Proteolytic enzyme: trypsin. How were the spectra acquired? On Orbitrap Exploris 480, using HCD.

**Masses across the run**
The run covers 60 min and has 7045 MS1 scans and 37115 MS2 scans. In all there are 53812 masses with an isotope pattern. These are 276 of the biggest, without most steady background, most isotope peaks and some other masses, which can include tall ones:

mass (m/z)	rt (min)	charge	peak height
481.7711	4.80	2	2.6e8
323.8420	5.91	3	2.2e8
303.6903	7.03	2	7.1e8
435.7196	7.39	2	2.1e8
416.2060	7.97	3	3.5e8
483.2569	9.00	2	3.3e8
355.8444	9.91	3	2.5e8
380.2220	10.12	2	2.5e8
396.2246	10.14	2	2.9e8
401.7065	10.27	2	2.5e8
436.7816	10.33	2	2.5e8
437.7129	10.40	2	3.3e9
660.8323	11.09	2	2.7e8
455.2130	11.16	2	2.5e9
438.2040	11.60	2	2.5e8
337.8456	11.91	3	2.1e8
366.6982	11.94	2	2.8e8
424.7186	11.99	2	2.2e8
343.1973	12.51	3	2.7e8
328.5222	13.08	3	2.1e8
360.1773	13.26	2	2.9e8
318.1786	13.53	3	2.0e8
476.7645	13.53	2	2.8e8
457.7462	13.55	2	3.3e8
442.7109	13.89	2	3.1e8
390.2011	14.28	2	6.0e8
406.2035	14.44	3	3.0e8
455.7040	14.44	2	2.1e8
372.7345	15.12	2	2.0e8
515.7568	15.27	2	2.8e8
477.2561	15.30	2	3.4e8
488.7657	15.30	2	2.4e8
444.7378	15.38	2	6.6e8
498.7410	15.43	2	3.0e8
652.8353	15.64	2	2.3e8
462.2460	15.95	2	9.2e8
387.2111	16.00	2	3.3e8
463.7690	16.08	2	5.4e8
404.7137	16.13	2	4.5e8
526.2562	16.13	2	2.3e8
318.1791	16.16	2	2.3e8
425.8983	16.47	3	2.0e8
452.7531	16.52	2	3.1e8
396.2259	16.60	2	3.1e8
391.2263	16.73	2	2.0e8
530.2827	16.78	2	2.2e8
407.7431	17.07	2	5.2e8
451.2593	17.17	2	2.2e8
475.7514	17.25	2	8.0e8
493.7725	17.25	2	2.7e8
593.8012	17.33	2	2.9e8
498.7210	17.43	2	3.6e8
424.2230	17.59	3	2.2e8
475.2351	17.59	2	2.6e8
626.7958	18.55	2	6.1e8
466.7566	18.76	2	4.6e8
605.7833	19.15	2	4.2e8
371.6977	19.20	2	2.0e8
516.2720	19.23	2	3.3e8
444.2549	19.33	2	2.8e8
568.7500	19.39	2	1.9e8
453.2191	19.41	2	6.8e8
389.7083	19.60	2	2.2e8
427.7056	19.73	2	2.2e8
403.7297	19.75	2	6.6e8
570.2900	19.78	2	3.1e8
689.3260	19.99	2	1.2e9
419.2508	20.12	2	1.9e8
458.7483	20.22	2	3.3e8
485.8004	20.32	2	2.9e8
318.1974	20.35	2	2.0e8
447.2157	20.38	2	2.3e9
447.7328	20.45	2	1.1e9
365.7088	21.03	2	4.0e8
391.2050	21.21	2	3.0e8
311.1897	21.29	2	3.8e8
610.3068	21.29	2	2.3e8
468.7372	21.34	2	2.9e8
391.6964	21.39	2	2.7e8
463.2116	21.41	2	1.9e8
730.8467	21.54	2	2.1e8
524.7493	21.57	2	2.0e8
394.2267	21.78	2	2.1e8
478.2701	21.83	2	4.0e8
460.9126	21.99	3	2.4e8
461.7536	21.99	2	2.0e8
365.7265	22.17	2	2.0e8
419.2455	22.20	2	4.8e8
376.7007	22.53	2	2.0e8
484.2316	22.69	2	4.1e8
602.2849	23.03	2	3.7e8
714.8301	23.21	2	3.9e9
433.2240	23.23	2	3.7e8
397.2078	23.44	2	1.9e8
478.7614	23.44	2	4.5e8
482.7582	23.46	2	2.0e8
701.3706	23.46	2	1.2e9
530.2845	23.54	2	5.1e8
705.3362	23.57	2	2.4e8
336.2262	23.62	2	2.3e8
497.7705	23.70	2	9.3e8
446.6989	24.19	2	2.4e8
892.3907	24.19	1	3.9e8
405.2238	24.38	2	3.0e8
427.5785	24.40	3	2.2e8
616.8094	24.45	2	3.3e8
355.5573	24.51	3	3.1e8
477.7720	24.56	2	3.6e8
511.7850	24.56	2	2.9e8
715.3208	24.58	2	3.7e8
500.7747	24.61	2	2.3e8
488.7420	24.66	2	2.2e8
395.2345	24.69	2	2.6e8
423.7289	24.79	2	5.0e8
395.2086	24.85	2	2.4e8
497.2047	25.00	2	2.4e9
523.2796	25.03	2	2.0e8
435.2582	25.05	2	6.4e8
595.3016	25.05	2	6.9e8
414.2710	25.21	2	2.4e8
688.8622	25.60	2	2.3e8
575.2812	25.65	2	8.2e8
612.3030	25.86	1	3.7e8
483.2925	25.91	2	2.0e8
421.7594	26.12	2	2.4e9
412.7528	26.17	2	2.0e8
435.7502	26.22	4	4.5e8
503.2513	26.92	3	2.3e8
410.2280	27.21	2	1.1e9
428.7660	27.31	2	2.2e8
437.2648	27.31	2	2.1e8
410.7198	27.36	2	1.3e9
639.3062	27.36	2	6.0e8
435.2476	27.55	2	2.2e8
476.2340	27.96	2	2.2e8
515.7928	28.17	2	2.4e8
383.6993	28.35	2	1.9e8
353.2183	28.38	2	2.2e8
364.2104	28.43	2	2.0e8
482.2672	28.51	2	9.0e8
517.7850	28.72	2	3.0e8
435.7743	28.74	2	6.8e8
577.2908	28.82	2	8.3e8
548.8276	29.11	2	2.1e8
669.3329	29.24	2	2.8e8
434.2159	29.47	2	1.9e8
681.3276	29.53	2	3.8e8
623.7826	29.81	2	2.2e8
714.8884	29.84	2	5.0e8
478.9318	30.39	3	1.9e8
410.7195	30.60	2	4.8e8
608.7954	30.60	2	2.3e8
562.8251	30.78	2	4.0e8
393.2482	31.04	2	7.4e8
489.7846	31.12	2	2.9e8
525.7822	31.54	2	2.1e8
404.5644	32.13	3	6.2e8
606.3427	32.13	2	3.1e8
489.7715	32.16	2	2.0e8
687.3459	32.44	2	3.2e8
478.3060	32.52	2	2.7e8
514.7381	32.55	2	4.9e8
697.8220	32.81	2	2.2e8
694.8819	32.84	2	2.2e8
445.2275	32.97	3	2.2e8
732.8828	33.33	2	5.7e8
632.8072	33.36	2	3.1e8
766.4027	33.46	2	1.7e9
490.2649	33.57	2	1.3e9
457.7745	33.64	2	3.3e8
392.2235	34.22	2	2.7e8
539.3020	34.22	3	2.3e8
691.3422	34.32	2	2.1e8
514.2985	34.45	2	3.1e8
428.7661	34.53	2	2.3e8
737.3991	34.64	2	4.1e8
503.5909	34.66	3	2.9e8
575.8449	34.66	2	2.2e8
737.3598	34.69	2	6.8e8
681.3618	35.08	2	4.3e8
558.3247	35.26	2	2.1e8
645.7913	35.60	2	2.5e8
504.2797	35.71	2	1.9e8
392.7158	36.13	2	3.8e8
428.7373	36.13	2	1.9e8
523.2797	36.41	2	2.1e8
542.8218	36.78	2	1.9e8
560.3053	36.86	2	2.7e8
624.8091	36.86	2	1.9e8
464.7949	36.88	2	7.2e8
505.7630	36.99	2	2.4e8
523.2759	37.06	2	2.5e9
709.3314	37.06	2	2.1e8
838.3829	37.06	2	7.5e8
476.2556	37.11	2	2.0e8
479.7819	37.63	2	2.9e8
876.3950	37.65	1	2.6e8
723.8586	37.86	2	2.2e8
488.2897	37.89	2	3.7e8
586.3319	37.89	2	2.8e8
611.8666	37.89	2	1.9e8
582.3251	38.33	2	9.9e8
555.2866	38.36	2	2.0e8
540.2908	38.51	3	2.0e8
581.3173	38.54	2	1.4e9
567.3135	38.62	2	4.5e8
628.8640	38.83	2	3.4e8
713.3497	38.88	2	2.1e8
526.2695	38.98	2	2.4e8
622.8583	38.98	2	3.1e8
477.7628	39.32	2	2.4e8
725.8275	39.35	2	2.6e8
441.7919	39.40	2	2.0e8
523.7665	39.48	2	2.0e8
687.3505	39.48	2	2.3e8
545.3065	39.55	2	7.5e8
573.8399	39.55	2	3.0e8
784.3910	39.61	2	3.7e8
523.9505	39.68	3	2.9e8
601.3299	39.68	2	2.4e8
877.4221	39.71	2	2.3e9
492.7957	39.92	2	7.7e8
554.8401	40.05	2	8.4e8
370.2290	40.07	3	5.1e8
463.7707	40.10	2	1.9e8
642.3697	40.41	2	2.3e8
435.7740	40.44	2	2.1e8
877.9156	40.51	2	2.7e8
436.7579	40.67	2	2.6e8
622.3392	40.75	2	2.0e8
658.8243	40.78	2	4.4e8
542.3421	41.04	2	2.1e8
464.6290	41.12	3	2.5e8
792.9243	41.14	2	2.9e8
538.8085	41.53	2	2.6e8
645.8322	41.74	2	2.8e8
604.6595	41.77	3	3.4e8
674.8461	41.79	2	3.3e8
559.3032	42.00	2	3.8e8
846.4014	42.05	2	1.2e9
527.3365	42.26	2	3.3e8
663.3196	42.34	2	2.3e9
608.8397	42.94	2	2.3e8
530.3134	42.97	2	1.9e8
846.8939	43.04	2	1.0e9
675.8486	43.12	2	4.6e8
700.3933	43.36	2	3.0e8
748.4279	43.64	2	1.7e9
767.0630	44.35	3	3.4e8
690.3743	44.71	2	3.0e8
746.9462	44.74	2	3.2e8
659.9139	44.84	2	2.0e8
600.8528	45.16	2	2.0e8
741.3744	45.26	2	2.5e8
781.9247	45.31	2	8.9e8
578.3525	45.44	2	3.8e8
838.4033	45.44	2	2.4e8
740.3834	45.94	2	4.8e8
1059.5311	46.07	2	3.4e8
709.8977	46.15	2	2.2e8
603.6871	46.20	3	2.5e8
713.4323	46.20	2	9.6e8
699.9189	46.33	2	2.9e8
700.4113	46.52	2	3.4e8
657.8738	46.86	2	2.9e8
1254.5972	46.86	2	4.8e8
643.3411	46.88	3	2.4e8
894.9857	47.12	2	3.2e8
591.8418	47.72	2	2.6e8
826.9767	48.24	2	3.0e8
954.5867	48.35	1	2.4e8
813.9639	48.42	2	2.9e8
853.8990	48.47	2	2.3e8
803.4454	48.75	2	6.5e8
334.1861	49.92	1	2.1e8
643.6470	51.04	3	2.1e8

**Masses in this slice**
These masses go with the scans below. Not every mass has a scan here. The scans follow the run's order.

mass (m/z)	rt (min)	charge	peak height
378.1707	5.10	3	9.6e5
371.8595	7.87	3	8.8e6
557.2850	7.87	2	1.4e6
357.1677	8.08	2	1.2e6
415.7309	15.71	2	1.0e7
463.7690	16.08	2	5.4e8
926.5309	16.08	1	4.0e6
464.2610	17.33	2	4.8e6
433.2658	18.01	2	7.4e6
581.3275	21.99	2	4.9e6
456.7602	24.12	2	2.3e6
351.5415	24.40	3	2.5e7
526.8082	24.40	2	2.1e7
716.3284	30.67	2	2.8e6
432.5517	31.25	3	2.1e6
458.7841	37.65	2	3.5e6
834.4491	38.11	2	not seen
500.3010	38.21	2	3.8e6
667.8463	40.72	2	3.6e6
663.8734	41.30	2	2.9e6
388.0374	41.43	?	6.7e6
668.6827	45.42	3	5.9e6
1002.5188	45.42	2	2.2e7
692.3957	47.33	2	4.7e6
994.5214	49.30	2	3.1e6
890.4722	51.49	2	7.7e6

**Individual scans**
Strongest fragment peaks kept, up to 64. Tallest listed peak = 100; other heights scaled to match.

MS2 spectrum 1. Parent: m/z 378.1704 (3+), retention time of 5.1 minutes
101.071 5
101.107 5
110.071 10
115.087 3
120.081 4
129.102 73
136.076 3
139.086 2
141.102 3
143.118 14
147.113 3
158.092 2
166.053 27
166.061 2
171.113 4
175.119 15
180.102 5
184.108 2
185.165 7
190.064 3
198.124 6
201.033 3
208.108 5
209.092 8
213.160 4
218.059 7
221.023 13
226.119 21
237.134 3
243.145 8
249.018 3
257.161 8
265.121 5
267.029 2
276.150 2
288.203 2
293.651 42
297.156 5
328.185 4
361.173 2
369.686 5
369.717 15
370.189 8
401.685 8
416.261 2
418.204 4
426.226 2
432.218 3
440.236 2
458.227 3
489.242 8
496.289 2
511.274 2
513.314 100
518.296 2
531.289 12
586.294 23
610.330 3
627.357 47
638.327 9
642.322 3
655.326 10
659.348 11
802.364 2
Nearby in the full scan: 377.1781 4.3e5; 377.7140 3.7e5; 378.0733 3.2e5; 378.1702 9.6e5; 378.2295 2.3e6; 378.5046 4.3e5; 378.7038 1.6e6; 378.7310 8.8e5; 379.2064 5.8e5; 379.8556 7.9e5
Identified fragments:
y1 +R	175.119
y3 +HQ	440.236
y4 +A	511.274
y6 +GS	655.326
y7 +M(+15.99)	802.364
y7^2	401.685
y8^2 +I	458.227
b2 +GC(+57.02)	218.059
y1-NH3	158.092
y7-CH4SO^2	369.686
y8-CH4SO^2	426.226
a2	190.064
Imm-Q	101.071
Imm-H	110.071
Ranked matches: {"GC(+57.02)IM(+15.99)GSAHQR": 0.90}

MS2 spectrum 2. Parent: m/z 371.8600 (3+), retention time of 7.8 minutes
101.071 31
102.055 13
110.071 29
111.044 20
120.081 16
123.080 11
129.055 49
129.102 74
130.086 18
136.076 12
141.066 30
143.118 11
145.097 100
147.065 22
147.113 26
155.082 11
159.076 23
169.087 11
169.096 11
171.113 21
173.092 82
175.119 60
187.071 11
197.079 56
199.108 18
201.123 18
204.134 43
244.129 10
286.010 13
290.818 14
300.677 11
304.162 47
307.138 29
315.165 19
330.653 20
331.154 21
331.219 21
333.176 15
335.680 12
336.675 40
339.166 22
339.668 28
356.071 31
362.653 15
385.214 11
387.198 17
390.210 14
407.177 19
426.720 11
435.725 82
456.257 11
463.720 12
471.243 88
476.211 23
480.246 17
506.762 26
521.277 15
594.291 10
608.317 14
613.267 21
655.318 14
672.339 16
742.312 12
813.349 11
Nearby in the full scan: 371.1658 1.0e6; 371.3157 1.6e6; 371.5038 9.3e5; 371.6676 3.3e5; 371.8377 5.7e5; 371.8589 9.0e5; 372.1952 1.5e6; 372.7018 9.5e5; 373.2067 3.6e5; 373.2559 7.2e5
Identified fragments:
y1 +R	175.119
y2 +R	331.219
y5 +PED	672.339
y5^2	336.675
y6^2 +T	387.198
y7^2 +P	435.725
y7^3	290.818
y8^2 +A	471.243
y9^2 +A	506.762
b2 +TA	173.092
b3 +A	244.129
y5-NH3	655.318
y7-H2O^2	426.720
b2-H2O	155.082
a2	145.097
Imm-E	102.055
Ranked matches: {"TAAPTPEDRR": 0.99}
Another precursor seems to contribute: ADLAEHGDER (3+), giving b2 187.071, y2 304.162, y4 476.211, y5 613.267, y6 742.312, y7 813.349

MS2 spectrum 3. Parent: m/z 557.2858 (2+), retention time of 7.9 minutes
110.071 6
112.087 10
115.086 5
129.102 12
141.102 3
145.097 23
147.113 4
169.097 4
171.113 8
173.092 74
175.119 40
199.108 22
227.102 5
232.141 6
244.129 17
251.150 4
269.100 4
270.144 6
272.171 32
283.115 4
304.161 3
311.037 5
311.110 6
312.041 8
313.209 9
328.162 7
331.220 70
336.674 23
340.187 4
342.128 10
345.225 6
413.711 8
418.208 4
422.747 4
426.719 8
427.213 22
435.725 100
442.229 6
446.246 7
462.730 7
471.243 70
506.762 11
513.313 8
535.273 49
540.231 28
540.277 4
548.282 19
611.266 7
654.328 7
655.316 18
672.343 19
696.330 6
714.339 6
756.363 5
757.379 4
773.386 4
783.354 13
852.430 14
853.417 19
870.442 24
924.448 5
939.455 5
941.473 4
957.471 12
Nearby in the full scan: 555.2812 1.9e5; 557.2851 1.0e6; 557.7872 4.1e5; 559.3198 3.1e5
Same neutral mass as scan 2, in a different charge state and at about the same time. Shared peaks include scan 2's b3, y1, y2, y5, y5^2, y7^2, y8^2 and y9^2.
Identified fragments:
y1 +R	175.119
y2 +R	331.220
y3 +D	446.246
y5 +PE	672.343
y5^2	336.674
y6 +T	773.386
y7 +P	870.442
y7^2	435.725
y8 +A	941.473
y8^2	471.243
y9^2 +A	506.762
b2 +TA	173.092
b3 +A	244.129
b5 +PT	442.229
b8 +PED	783.354
b9 +R	939.455
y2-H2O	313.209
y5-H2O	654.328
y5-NH3	655.316
y5-NH3^2	328.162
y6-NH3	756.363
y7-H2O	852.430
y7-NH3	853.417
y7-H2O^2	426.719
y7-NH3^2	427.213
y8-NH3	924.448
y8-NH3^2	462.730
a2	145.097
precursor-H2O^2	548.282
int(AP-CO)	141.102
int(AP)	169.097
int(PT-CO)	171.113
int(PT)	199.108
int(PE)	227.102
int(APT)	270.144
int(PED)	342.128
int(PTPED)	540.231
int(PTPEDR)	696.330
Imm-R-NH3	112.087
Ranked matches: {"TAAPTPEDRR": 0.99}

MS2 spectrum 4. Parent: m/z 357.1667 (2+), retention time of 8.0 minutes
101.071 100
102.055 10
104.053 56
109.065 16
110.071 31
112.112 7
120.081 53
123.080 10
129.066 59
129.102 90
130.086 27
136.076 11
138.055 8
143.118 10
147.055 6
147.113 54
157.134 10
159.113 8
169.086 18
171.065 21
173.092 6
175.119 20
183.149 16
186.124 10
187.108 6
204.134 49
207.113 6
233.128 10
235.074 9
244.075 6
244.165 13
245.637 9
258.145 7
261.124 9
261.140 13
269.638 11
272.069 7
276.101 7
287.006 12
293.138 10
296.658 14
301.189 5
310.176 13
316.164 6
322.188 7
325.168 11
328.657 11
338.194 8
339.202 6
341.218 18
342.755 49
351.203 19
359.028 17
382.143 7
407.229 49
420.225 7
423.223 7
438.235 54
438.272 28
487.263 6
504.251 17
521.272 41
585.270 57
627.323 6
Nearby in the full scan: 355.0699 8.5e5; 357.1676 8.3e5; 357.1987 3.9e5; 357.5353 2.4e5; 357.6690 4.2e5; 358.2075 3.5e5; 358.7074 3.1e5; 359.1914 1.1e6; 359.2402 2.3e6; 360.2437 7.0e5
Identified fragments:
y1 +K	147.113
y2 +G	204.134
y3 +F	351.203
y4 +S	438.235
y5 +M(+15.99)	585.270
y5^2	293.138
y6^2 +A	328.657
b2 +GA	129.066
b3 +M(+15.99)	276.101
y1-H2O	129.102
y1-NH3	130.086
y2-H2O	186.124
y2-NH3	187.108
y4-H2O	420.225
y5-CH4SO	521.272
y5-CH4SO^2	261.140
y6-CH4SO^2	296.658
a2	101.071
precursor-CH4SO^2	325.168
int(M(+15.99)S)	235.074
int(M(+15.99)SF)	382.143
Imm-M	104.053
Imm-F	120.081
Ranked matches: {"GAM(+15.99)SFGK": 0.99}

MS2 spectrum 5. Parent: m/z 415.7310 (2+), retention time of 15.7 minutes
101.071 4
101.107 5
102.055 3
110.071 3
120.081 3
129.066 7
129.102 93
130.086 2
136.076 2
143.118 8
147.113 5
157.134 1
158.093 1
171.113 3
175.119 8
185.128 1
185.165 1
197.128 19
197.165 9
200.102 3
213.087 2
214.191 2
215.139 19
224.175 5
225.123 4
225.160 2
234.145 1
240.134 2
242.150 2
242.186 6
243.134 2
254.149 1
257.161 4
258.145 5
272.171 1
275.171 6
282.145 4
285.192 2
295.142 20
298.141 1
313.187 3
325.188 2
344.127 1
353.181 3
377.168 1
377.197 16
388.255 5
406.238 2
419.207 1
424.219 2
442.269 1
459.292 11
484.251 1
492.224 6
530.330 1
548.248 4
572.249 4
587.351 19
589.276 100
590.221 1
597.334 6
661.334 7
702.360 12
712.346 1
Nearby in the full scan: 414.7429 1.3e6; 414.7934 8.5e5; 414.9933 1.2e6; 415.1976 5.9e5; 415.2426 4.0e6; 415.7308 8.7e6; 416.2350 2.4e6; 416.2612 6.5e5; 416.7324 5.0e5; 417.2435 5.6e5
Identified fragments:
y1 +R	175.119
y3 +MA	377.197
y4 +D	492.224
y5 +P	589.276
y5^2	295.142
y6 +L	702.360
b2 +KL	242.186
y1-NH3	158.093
y5-NH3	572.249
b2-H2O	224.175
b2-NH3	225.160
a1	101.107
a2	214.191
int(PDM)	344.127
Ranked matches: {"KLPDMAR": 0.98}
Another precursor seems to contribute: EIGAAIQK (2+), giving y1 147.113, b2 243.134, y2 275.171, y3 388.255, y4 459.292, y5 530.330, y6 587.351

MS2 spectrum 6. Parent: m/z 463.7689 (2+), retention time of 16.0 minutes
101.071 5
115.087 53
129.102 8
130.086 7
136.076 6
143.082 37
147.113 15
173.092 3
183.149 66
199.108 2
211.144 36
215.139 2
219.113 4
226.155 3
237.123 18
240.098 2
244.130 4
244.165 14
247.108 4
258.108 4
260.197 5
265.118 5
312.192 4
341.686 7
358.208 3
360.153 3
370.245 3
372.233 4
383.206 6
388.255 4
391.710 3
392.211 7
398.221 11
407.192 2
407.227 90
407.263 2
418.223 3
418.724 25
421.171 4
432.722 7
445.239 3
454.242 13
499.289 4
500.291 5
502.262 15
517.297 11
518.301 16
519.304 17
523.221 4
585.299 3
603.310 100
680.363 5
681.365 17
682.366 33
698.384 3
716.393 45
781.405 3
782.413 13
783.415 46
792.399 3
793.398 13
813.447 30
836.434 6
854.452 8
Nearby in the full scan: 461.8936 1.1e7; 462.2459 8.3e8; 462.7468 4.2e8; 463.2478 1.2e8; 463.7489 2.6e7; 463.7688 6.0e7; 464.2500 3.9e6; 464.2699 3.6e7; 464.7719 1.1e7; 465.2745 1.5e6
Identified fragments:
y1 +K	147.113
y2 +P	244.165
y3 +N	358.208
y4 +S	445.239
y5 +G	502.262
y6 +T	603.310
y7 +I	716.393
y8 +P	813.447
y8^2	407.227
b2 +IP	211.144
y1-H2O	129.102
y1-NH3	130.086
y2-H2O	226.155
y6-H2O	585.299
y7-H2O	698.384
y8-H2O^2	398.221
b4-H2O	407.263
a2	183.149
int(IT)	215.139
int(PIT)	312.192
int(TGSN)	360.153
Ranked matches: {"IPITGSNPK": 0.99}
Another precursor seems to contribute: AATYEQIK (2+), giving b2 143.082, b3 244.130, y2 260.197, y3 388.255, b4 407.192, y4 517.297, y5 680.363, y6 781.405

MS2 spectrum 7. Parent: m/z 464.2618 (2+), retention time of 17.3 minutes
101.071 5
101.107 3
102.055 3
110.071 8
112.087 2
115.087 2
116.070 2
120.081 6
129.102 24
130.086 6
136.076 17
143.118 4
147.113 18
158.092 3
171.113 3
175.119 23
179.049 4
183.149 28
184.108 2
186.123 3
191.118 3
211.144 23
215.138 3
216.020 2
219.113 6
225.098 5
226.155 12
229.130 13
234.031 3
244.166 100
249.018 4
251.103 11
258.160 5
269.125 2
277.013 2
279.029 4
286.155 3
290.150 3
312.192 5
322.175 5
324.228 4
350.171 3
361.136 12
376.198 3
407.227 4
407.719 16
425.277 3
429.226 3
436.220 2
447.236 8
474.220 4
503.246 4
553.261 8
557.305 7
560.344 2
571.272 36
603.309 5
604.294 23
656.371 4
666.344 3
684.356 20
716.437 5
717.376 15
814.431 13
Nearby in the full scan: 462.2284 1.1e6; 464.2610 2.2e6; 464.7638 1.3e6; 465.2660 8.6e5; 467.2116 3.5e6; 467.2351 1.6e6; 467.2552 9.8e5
Against scan 6, this peptide measures about 0.99 Da heavier. The peaks in common include that scan's b2, y1 and y2. Shifted by that mass, divided by the ion's charge: that scan's y5 to 503.246, y6 to 604.294, y7 to 717.376, y8 to 814.431, y8^2 to 407.719.
Identified fragments:
y1 +K	147.113
y2 +P	244.166
y5 +GSN(+0.98)	503.246
y6 +T	604.294
y7 +I	717.376
y8 +P	814.431
y8^2	407.719
b2 +IP	211.144
b3 +I	324.228
b4 +T	425.277
b7 +GSN(+0.98)	684.356
y1-H2O	129.102
y1-NH3	130.086
y2-H2O	226.155
b7-H2O	666.344
a2	183.149
int(IT)	215.138
int(PIT)	312.192
int(TGSN(+0.98))	361.136
int(PITGSN(+0.98))	571.272
Imm-K	101.107
Ranked matches: {"IPITGSN(+0.98)PK": 0.98}

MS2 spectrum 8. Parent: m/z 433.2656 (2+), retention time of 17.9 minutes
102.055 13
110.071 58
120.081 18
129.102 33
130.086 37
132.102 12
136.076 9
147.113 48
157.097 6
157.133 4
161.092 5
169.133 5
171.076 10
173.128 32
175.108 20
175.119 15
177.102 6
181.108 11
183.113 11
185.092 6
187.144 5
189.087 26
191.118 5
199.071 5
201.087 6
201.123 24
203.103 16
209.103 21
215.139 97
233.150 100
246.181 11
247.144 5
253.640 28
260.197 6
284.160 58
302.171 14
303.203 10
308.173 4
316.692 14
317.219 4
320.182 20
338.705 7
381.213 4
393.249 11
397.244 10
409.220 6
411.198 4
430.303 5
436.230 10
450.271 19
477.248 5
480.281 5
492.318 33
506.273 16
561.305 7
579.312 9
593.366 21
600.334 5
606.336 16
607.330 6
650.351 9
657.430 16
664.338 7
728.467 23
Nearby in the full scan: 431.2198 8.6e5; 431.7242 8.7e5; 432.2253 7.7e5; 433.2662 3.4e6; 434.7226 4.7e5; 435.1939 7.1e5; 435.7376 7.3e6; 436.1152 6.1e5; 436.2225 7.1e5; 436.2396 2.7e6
Identified fragments:
y1 +K	147.113
y2 +I	260.197
y3 +G	317.219
y4 +L	430.303
y6 +VQ	657.430
y7 +A	728.467
b2 +HA	209.103
b3 +V	308.173
b4 +Q	436.230
b6 +LG	606.336
y1-H2O	129.102
y1-NH3	130.086
a2	181.108
Imm-H	110.071
Ranked matches: {"HAVQLGIK": 0.99}

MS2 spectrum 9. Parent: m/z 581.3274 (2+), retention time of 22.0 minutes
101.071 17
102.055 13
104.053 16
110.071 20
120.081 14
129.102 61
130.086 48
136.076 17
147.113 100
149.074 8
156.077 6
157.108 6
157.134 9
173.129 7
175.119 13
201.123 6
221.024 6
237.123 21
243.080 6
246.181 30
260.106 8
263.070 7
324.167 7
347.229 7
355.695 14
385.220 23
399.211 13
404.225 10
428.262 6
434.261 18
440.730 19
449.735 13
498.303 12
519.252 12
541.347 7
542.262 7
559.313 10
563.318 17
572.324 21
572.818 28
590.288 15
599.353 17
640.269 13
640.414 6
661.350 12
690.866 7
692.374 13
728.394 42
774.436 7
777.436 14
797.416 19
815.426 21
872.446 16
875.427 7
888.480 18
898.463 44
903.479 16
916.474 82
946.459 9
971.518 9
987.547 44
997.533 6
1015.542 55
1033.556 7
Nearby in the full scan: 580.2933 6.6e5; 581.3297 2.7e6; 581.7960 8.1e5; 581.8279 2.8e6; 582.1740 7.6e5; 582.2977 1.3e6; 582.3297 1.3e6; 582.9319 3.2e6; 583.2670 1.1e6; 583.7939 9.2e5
Identified fragments:
y1 +K	147.113
y2 +V	246.181
y3 +T	347.229
y4 +S	434.261
y7 +ITE	777.436
b3 +RLD	385.220
b4 +I	498.303
b5 +T	599.353
b6 +E	728.394
b7 +S	815.426
b8 +T	916.474
b9 +V	1015.542
y1-H2O	129.102
y1-NH3	130.086
y6-NH3^2	324.167
b6-H2O^2	355.695
b7-H2O	797.416
b7-H2O^2	399.211
b8-H2O	898.463
b8-H2O^2	449.735
b9-H2O	997.533
a8	888.480
a9	987.547
precursor-H2O^2	572.324
precursor-NH3^2	572.818
int(TV-CO)	173.129
int(TV)	201.123
Imm-E	102.055
Ranked matches: {"RLDITESTVK": 0.99}

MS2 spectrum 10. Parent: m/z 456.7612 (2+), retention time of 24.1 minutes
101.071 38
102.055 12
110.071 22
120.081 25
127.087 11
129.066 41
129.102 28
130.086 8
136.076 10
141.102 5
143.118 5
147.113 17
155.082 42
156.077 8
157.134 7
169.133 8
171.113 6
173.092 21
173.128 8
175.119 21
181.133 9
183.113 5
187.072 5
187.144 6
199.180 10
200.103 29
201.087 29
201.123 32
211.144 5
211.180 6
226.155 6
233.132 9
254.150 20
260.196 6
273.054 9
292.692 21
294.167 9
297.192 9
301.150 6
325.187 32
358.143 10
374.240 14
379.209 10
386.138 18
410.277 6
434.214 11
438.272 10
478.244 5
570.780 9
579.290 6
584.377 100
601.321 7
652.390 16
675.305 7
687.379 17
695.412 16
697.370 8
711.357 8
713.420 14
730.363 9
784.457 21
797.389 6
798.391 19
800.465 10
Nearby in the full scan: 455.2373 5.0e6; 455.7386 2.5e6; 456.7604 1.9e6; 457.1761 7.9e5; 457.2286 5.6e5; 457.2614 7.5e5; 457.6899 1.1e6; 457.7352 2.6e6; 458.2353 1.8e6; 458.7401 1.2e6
Identified fragments:
y1 +K	147.113
y2 +L	260.196
y3 +N	374.240
y5 +PL	584.377
y5^2	292.692
y6 +E	713.420
y7 +A	784.457
b2 +GA	129.066
b3 +A	200.103
y1-H2O	129.102
y1-NH3	130.086
y6-H2O	695.412
a2	101.071
int(PLN)	325.187
int(PLNL)	438.272
Imm-E	102.055
Ranked matches: {"GAAEPLNLK": 0.99}

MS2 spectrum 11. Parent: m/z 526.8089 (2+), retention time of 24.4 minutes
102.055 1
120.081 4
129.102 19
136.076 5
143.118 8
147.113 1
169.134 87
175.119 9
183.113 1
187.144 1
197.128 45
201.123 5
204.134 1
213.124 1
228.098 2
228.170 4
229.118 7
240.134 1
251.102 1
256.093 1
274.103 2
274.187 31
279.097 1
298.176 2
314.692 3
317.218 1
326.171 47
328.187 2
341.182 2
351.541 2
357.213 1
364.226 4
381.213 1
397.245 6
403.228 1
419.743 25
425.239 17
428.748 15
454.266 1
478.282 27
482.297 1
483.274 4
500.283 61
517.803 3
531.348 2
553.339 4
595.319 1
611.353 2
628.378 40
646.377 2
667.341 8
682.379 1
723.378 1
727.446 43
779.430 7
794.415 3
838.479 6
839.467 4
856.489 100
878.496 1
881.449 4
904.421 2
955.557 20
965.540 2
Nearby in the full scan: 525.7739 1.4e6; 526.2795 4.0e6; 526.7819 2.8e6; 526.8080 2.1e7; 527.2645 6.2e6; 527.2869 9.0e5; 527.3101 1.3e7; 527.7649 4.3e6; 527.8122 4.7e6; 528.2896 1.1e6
Identified fragments:
y1 +R	175.119
y2 +V	274.187
y3 +E	403.228
y4 +P	500.283
y5 +K	628.378
y5^2	314.692
y6 +V	727.446
y6^2	364.226
y7 +E	856.489
y7^2	428.748
y8 +V	955.557
y8^2	478.282
b2 +PV	197.128
b3 +E	326.171
b4 +V	425.239
b5 +K	553.339
b7 +PE	779.430
b8 +V	878.496
y5-NH3	611.353
y7-H2O	838.479
y7-NH3	839.467
y7-H2O^2	419.743
b7-H2O^2	381.213
a2	169.134
a3	298.176
a4	397.245
precursor-H2O^2	517.803
int(VE-CO)	201.123
int(VK)	228.170
int(VE)	229.118
int(VEV)	328.187
int(EVK)	357.213
int(EVKP)	454.266
Imm-E	102.055
Ranked matches: {"PVEVKPEVR": 0.99}

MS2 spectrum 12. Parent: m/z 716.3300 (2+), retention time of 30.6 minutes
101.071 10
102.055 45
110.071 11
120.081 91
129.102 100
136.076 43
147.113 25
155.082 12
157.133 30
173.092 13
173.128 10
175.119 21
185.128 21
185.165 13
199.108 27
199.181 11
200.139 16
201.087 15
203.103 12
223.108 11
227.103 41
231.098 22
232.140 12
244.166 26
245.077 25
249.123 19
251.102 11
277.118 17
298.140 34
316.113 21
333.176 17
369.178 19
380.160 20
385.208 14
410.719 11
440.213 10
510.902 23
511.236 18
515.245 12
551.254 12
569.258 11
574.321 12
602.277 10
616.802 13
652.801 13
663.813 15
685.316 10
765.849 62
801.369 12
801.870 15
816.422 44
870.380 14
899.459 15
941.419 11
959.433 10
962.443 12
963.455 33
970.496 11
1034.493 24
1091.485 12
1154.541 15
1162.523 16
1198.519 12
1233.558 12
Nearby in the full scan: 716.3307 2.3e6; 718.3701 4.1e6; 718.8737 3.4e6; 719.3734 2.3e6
Identified fragments:
y1 +K	147.113
y5	574.321
y8 +GNA	816.422
y9 +M(+15.99)	963.455
y10 +A	1034.493
b2 +YS	251.102
y1-H2O	129.102
y9-CH4SO	899.459
y10-CH4SO	970.496
b3-H2O	380.160
a2	223.108
Imm-E	102.055
Imm-F	120.081
Imm-Y	136.076
Ranked matches: {"YSFAM(+15.99)GNAAENIK": 0.99}

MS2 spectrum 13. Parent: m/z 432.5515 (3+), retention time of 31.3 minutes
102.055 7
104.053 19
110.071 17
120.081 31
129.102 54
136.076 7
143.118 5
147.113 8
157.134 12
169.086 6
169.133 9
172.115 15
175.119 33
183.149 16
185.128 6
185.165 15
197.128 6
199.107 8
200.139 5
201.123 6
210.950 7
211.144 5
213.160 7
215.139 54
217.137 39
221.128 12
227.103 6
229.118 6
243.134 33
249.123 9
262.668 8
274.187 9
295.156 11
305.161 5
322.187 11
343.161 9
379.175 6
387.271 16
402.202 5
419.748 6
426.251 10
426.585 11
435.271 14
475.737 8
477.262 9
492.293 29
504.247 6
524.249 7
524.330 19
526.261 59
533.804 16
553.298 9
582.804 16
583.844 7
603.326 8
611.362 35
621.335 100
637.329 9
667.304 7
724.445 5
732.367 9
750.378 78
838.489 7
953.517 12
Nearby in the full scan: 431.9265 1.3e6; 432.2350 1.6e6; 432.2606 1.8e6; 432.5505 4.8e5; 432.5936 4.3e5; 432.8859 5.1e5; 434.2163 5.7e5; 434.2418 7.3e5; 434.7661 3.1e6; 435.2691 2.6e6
Identified fragments:
y1 +R	175.119
y4^2 +EER	295.156
y6^2 +VD	402.202
y7^2 +F	475.737
y8^2 +T	526.261
y9^2 +I	582.804
a2	217.137
Imm-E	102.055
Imm-M	104.053
Imm-F	120.081
Ranked matches: {"MITFVDEERR": 0.99}

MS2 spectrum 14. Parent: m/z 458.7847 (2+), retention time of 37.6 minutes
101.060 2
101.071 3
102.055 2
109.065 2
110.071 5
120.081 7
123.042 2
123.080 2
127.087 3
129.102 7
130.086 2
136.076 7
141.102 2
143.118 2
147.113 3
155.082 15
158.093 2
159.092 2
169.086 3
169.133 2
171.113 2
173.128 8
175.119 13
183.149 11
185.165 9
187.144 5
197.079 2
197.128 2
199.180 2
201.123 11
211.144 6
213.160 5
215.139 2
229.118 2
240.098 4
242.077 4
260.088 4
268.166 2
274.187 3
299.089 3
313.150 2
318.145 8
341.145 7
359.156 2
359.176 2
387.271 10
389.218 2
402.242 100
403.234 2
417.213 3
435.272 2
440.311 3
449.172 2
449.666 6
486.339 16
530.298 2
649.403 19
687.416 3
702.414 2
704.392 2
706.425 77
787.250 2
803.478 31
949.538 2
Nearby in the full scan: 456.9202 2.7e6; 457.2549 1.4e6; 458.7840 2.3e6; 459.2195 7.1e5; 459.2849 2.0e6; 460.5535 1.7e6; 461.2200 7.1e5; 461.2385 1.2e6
Identified fragments:
y1 +R	175.119
y2 +V	274.187
y3 +L	387.271
y4 +V	486.339
y5 +Y	649.403
y6 +G	706.425
y7 +P	803.478
y7^2	402.242
b2 +LP	211.144
b3 +G	268.166
b5 +YV	530.298
y1-NH3	158.093
a2	183.149
int(PG-CO)	127.087
int(PG)	155.082
int(VL-CO)	185.165
int(VL)	213.160
int(PGY)	318.145
int(PGYV)	417.213
Imm-Y	136.076
Ranked matches: {"LPGYVLVR": 0.99}

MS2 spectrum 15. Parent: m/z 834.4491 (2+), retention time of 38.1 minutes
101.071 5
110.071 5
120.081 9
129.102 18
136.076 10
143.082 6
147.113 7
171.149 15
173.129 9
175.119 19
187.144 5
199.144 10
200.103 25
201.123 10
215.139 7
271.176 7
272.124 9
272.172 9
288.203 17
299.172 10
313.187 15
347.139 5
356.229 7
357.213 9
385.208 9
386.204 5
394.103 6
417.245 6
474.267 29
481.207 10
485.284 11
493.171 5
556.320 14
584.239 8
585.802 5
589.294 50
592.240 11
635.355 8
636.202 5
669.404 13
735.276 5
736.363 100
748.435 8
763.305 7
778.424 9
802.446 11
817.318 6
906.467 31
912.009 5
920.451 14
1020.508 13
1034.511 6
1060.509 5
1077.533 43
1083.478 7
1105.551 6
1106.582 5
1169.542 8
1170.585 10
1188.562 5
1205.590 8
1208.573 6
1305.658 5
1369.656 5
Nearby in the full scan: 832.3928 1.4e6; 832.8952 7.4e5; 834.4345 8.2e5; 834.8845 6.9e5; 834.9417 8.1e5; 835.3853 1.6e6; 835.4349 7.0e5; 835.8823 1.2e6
Identified fragments:
y1 +K	147.113
y8	920.451
y10 +HI	1170.585
y10^2	585.802
b2 +AA	143.082
b3 +E	272.124
b4 +I	385.208
b6 +IH	635.355
b7 +I	748.435
y1-H2O	129.102
y3-H2O	386.204
a4	357.213
precursor-CH4SO^2	802.446
Imm-Q	101.071
Imm-H	110.071
Ranked matches: {"AAEIIHIGQAIM(+15.99)EQK": 0.90}

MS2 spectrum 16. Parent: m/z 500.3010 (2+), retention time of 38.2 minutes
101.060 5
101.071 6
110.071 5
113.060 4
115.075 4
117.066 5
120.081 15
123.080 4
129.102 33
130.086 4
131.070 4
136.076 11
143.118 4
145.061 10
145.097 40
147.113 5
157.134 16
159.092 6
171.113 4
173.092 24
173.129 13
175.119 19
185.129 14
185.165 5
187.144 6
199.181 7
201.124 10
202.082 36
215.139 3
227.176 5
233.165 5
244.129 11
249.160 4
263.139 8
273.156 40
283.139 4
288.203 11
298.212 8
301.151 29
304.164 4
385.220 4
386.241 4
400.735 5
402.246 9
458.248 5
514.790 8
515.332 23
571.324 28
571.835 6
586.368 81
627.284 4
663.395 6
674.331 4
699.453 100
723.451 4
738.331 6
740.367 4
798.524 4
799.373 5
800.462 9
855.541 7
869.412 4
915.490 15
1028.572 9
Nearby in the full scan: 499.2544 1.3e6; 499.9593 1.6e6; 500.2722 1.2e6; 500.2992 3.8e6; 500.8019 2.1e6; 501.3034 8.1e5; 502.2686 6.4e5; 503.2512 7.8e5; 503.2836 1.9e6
Identified fragments:
y1 +R	175.119
y2 +L	288.203
y3 +N	402.246
y4 +I	515.332
y5 +A	586.368
y6 +I	699.453
y7 +V	798.524
y8 +G	855.541
b2 +SG	145.061
b3 +G	202.082
b4 +V	301.151
y3-NH3	385.220
b4-H2O	283.139
a2	117.066
a4	273.156
int(IA-CO)	157.134
int(IA)	185.129
int(IAI)	298.212
Ranked matches: {"SGGVIAINLR": 0.99}
Another precursor seems to contribute: TAAILLDTKGPEIR (3+), giving b2 173.092, b3 244.129, y5 571.324, y7 800.462, y8 915.490, y9 1028.572

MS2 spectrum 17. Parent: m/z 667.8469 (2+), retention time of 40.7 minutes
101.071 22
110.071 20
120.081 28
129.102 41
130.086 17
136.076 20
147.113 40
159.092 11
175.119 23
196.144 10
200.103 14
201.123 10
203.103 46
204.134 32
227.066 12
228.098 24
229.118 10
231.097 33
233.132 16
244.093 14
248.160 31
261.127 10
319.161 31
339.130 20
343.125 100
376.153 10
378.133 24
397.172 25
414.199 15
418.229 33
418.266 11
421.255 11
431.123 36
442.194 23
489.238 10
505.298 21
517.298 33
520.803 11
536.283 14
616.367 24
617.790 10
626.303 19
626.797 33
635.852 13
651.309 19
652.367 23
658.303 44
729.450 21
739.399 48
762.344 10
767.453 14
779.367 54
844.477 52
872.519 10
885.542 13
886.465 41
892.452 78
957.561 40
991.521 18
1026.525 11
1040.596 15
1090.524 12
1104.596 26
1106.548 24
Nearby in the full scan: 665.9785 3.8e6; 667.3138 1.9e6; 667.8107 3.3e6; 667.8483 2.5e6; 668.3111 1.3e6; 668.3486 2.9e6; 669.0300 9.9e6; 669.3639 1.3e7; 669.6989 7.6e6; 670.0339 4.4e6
Identified fragments:
y1 +K	147.113
y2 +G	204.134
y3 +D	319.161
y4 +V	418.229
y5 +V	517.298
y6 +V	616.367
y7 +L	729.450
y8 +D	844.477
y9 +L	957.561
y10 +M(+15.99)	1104.596
b2 +TE	231.097
b3 +M(+15.99)	378.133
y1-H2O	129.102
y1-NH3	130.086
y10-CH4SO	1040.596
a2	203.103
precursor-CH4SO^2	635.852
int(M(+15.99)LD)	376.153
int(M(+15.99)LDL)	489.238
Ranked matches: {"TEM(+15.99)LDLVVVDGK": 0.99}

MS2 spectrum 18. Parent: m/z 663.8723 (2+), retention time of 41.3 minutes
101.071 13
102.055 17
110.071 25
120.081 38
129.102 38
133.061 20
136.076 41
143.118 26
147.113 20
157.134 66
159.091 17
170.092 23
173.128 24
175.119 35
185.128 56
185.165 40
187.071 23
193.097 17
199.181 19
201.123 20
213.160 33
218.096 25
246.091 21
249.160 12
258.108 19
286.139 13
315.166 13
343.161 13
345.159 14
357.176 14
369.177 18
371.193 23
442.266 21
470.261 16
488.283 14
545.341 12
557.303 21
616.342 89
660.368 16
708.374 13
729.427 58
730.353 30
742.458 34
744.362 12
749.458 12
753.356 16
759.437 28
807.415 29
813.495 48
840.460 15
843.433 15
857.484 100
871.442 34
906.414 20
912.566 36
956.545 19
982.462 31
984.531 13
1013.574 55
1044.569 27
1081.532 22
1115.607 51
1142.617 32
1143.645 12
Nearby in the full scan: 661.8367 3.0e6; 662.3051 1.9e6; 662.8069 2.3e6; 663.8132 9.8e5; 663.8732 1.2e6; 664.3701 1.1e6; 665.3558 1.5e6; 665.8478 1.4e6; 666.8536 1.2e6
Identified fragments:
y1 +R	175.119
y4 +ALE	488.283
y6 +GA	616.342
y7 +L	729.427
y8 +Q	857.484
y9 +V	956.545
y10 +G	1013.574
y11 +E	1142.617
b2 +AL	185.128
b4 +EG	371.193
b5 +V	470.261
y8-NH3	840.460
a2	157.134
a5	442.266
int(EGV)	286.139
Imm-Q	101.071
Imm-E	102.055
Ranked matches: {"ALEGVQLGAALER": 0.99}

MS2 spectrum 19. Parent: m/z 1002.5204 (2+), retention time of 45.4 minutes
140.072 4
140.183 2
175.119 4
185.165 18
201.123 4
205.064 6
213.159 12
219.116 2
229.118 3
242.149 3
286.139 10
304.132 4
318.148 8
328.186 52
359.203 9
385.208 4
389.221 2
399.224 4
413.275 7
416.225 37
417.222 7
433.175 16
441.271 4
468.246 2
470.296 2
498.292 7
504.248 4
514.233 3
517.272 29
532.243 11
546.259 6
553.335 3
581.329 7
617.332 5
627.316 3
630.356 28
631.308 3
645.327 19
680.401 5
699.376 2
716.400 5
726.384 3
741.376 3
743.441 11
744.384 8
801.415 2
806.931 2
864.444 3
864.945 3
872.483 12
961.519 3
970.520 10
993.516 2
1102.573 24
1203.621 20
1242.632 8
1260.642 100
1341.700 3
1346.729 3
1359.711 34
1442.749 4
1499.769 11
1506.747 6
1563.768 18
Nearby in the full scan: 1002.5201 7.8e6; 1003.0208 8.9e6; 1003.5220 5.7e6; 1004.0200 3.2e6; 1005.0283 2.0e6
Identified fragments:
y1 +R	175.119
y3 +PS	359.203
y4 +G	416.225
y5 +T	517.272
y6 +L	630.356
y7 +I	743.441
y8 +E	872.483
y10 +TE	1102.573
y11 +T	1203.621
y12 +G	1260.642
y13 +V	1359.711
y14 +M(+15.99)	1506.747
y15 +G	1563.768
b2 +LV	213.159
b3 +D	328.186
b4 +L	441.271
b5 +G	498.292
b6 +M(+15.99)	645.327
b8 +VG	801.415
y12-H2O	1242.632
y13-H2O	1341.700
y14-CH4SO	1442.749
y15-CH4SO	1499.769
b6-CH4SO	581.329
b6-H2O	627.316
b7-CH4SO	680.401
b7-H2O	726.384
a2	185.165
a4	413.275
a5	470.296
a6	617.332
precursor-CH4SO^2	970.520
precursor-H2O^2	993.516
int(DL-CO)	201.123
int(GM(+15.99))	205.064
int(DL)	229.118
int(DLG)	286.139
int(GM(+15.99)V)	304.132
int(LGM(+15.99))	318.148
int(VDLG)	385.208
int(DLGM(+15.99))	433.175
Ranked matches: {"LVDLGM(+15.99)VGTTEEILTGPSR": 0.99}

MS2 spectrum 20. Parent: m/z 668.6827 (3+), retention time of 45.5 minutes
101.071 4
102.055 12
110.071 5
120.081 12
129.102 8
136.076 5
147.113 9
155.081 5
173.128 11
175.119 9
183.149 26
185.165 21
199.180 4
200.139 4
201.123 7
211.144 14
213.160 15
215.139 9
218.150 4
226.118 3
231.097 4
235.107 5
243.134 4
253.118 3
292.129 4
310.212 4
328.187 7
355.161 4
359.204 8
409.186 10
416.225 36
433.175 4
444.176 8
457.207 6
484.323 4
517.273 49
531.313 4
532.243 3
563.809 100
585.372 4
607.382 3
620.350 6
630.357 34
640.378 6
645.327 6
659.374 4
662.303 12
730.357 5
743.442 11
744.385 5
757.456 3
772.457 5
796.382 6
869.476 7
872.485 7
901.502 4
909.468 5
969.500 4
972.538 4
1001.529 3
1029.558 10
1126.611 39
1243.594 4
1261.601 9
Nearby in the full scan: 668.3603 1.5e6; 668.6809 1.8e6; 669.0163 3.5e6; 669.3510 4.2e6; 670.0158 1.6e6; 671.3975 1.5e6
Same neutral mass as scan 19, at another charge and at about the same time. Recurring here: scan 19's b6, y1, y3, y4, y5, y6, y7 and y8.
Identified fragments:
y1 +R	175.119
y3 +PS	359.204
y4 +G	416.225
y5 +T	517.273
y6 +L	630.357
y7 +I	743.442
y8 +E	872.485
y9 +E	1001.529
b2 +LV	213.160
b3 +D	328.187
b6 +LGM(+15.99)	645.327
b12	1261.601
b12-H2O	1243.594
a2	185.165
int(DLGM(+15.99))	433.175
Imm-E	102.055
Ranked matches: {"LVDLGM(+15.99)VGTTEEILTGPSR": 0.99}

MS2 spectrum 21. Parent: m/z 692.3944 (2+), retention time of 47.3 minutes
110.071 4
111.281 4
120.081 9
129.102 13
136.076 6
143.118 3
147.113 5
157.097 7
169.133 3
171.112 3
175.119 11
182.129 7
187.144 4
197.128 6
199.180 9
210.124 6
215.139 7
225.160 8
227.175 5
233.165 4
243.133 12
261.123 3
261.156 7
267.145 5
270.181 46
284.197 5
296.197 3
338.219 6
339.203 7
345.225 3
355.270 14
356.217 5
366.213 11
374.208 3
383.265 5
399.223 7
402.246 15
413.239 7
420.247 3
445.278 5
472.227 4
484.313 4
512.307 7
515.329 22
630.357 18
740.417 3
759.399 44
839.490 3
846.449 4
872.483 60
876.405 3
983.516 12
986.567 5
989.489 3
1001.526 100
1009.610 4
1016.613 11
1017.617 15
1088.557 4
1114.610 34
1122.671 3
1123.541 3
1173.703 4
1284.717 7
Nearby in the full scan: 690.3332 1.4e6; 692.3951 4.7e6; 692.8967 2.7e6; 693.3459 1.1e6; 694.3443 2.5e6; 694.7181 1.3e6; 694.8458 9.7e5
Identified fragments:
y1 +R	175.119
y3 +AV	345.225
y4 +G	402.246
y5 +I	515.329
y6 +D	630.357
y7 +E	759.399
y8 +L	872.483
y9 +E	1001.526
y10 +I	1114.610
y12 +GL	1284.717
b2 +VG	157.097
b3 +L	270.181
b4 +I	383.265
b5 +E	512.307
y9-H2O	983.516
a2	129.102
a4	355.270
a5	484.313
int(GL-CO)	143.118
int(GL)	171.112
int(LI-CO)	199.180
int(IE-CO)	215.139
int(LI)	227.175
int(IE)	243.133
int(GLI)	284.197
int(LIE)	356.217
int(GLIE)	413.239
Ranked matches: {"VGLIELEDIGAVR": 0.99}

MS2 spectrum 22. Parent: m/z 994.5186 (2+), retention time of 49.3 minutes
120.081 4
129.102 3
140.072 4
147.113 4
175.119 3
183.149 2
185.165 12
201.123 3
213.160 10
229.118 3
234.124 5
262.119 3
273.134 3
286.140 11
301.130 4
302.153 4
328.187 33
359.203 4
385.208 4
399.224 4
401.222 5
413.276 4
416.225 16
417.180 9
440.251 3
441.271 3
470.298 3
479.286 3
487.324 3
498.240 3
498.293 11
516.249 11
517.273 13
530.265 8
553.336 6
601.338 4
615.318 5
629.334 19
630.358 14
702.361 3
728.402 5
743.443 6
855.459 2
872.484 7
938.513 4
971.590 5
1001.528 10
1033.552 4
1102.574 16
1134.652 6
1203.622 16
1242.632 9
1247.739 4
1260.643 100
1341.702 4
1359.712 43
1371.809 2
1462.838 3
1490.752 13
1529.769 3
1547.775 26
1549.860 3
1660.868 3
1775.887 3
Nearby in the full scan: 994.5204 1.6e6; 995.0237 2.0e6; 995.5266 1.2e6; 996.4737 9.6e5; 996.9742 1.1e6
Against scan 19, the neutral mass is about 16.00 Da lighter. Shared peaks include that scan's y5, y6, y7, y8, y10, y11, y12 and y13. Shifted by that mass: scan 19's b6 to 629.334, y14 to 1490.752, y15 to 1547.775.
Identified fragments:
y1 +R	175.119
y3 +PS	359.203
y4 +G	416.225
y5 +T	517.273
y6 +L	630.358
y7 +I	743.443
y8 +E	872.484
y9 +E	1001.528
y10 +T	1102.574
y11 +T	1203.622
y12 +G	1260.643
y13 +V	1359.712
y14 +M	1490.752
y15 +G	1547.775
y16 +L	1660.868
y17 +D	1775.887
b2 +LV	213.160
b3 +D	328.187
b4 +L	441.271
b5 +G	498.293
b6 +M	629.334
b7 +V	728.402
y8-NH3	855.459
y12-H2O	1242.632
y13-H2O	1341.702
y15-H2O	1529.769
a2	185.165
a4	413.276
a5	470.298
a6	601.338
int(DL-CO)	201.123
int(DL)	229.118
int(DLG)	286.140
int(LGM)	302.153
int(VDLG)	385.208
int(LGMV)	401.222
int(DLGM)	417.180
Ranked matches: {"LVDLGMVGTTEEILTGPSR": 0.99}

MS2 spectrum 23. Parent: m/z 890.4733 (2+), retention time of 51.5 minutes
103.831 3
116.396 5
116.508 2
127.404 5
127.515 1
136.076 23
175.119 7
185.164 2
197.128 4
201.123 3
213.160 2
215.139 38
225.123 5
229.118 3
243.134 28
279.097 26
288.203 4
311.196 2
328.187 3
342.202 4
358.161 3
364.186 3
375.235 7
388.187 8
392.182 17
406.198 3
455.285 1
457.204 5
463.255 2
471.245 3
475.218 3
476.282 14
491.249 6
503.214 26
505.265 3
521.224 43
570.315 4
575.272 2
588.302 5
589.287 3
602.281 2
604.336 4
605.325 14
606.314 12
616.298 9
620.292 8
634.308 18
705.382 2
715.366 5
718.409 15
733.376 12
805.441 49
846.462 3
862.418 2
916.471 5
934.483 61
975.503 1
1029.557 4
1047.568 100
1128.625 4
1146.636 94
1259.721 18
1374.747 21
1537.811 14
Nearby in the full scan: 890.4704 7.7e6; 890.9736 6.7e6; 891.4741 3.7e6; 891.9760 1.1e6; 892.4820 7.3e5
Identified fragments:
y1 +R	175.119
y2 +L	288.203
y3 +S	375.235
y4 +T	476.282
y5 +E	605.325
y6 +L	718.409
y7 +S	805.441
y8 +E	934.483
y9 +L	1047.568
y10 +V	1146.636
y11 +I	1259.721
y12 +D	1374.747
y13 +Y	1537.811
b2 +EI	243.134
b3 +Y	406.198
b4 +D	521.224
b5 +I	634.308
b6 +V	733.376
b7 +L	846.462
b8 +E	975.503
y5-NH3	588.302
y8-H2O	916.471
y9-H2O	1029.557
y10-H2O	1128.625
b2-H2O	225.123
b3-H2O	388.187
b4-H2O	503.214
b5-H2O	616.298
b6-H2O	715.366
a2	215.139
a5	606.314
a6	705.382
int(IV-CO)	185.164
int(SL)	201.123
int(IV)	213.160
int(DI)	229.118
int(YD)	279.097
int(DIV)	328.187
int(VLE)	342.202
int(IYD)	392.182
int(IVLE)	455.285
int(YDIV)	491.249
int(IYDI)	505.265
Imm-Y	136.076
Ranked matches: {"EIYDIVLESLETSLR": 0.99}

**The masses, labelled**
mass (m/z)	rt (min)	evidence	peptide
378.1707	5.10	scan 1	GC(+57.02)IM(+15.99)GSAHQR
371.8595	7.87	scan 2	TAAPTPEDRR
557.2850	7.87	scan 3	TAAPTPEDRR
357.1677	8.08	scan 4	GAM(+15.99)SFGK
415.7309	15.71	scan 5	KLPDMAR
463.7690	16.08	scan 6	IPITGSNPK
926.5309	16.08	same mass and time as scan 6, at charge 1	IPITGSNPK
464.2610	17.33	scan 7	IPITGSN(+0.98)PK
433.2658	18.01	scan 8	HAVQLGIK
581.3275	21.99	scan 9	RLDITESTVK
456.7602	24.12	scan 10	GAAEPLNLK
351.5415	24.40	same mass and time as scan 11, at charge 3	PVEVKPEVR
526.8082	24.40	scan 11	PVEVKPEVR
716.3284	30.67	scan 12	YSFAM(+15.99)GNAAENIK
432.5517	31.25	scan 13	MITFVDEERR
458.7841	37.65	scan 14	LPGYVLVR
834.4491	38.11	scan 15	AAEIIHIGQAIM(+15.99)EQK
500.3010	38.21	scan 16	SGGVIAINLR
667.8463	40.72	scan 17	TEM(+15.99)LDLVVVDGK
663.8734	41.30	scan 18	ALEGVQLGAALER
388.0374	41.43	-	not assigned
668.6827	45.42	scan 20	LVDLGM(+15.99)VGTTEEILTGPSR
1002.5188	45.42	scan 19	LVDLGM(+15.99)VGTTEEILTGPSR
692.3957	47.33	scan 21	VGLIELEDIGAVR
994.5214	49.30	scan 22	LVDLGMVGTTEEILTGPSR
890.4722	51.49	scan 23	EIYDIVLESLETSLR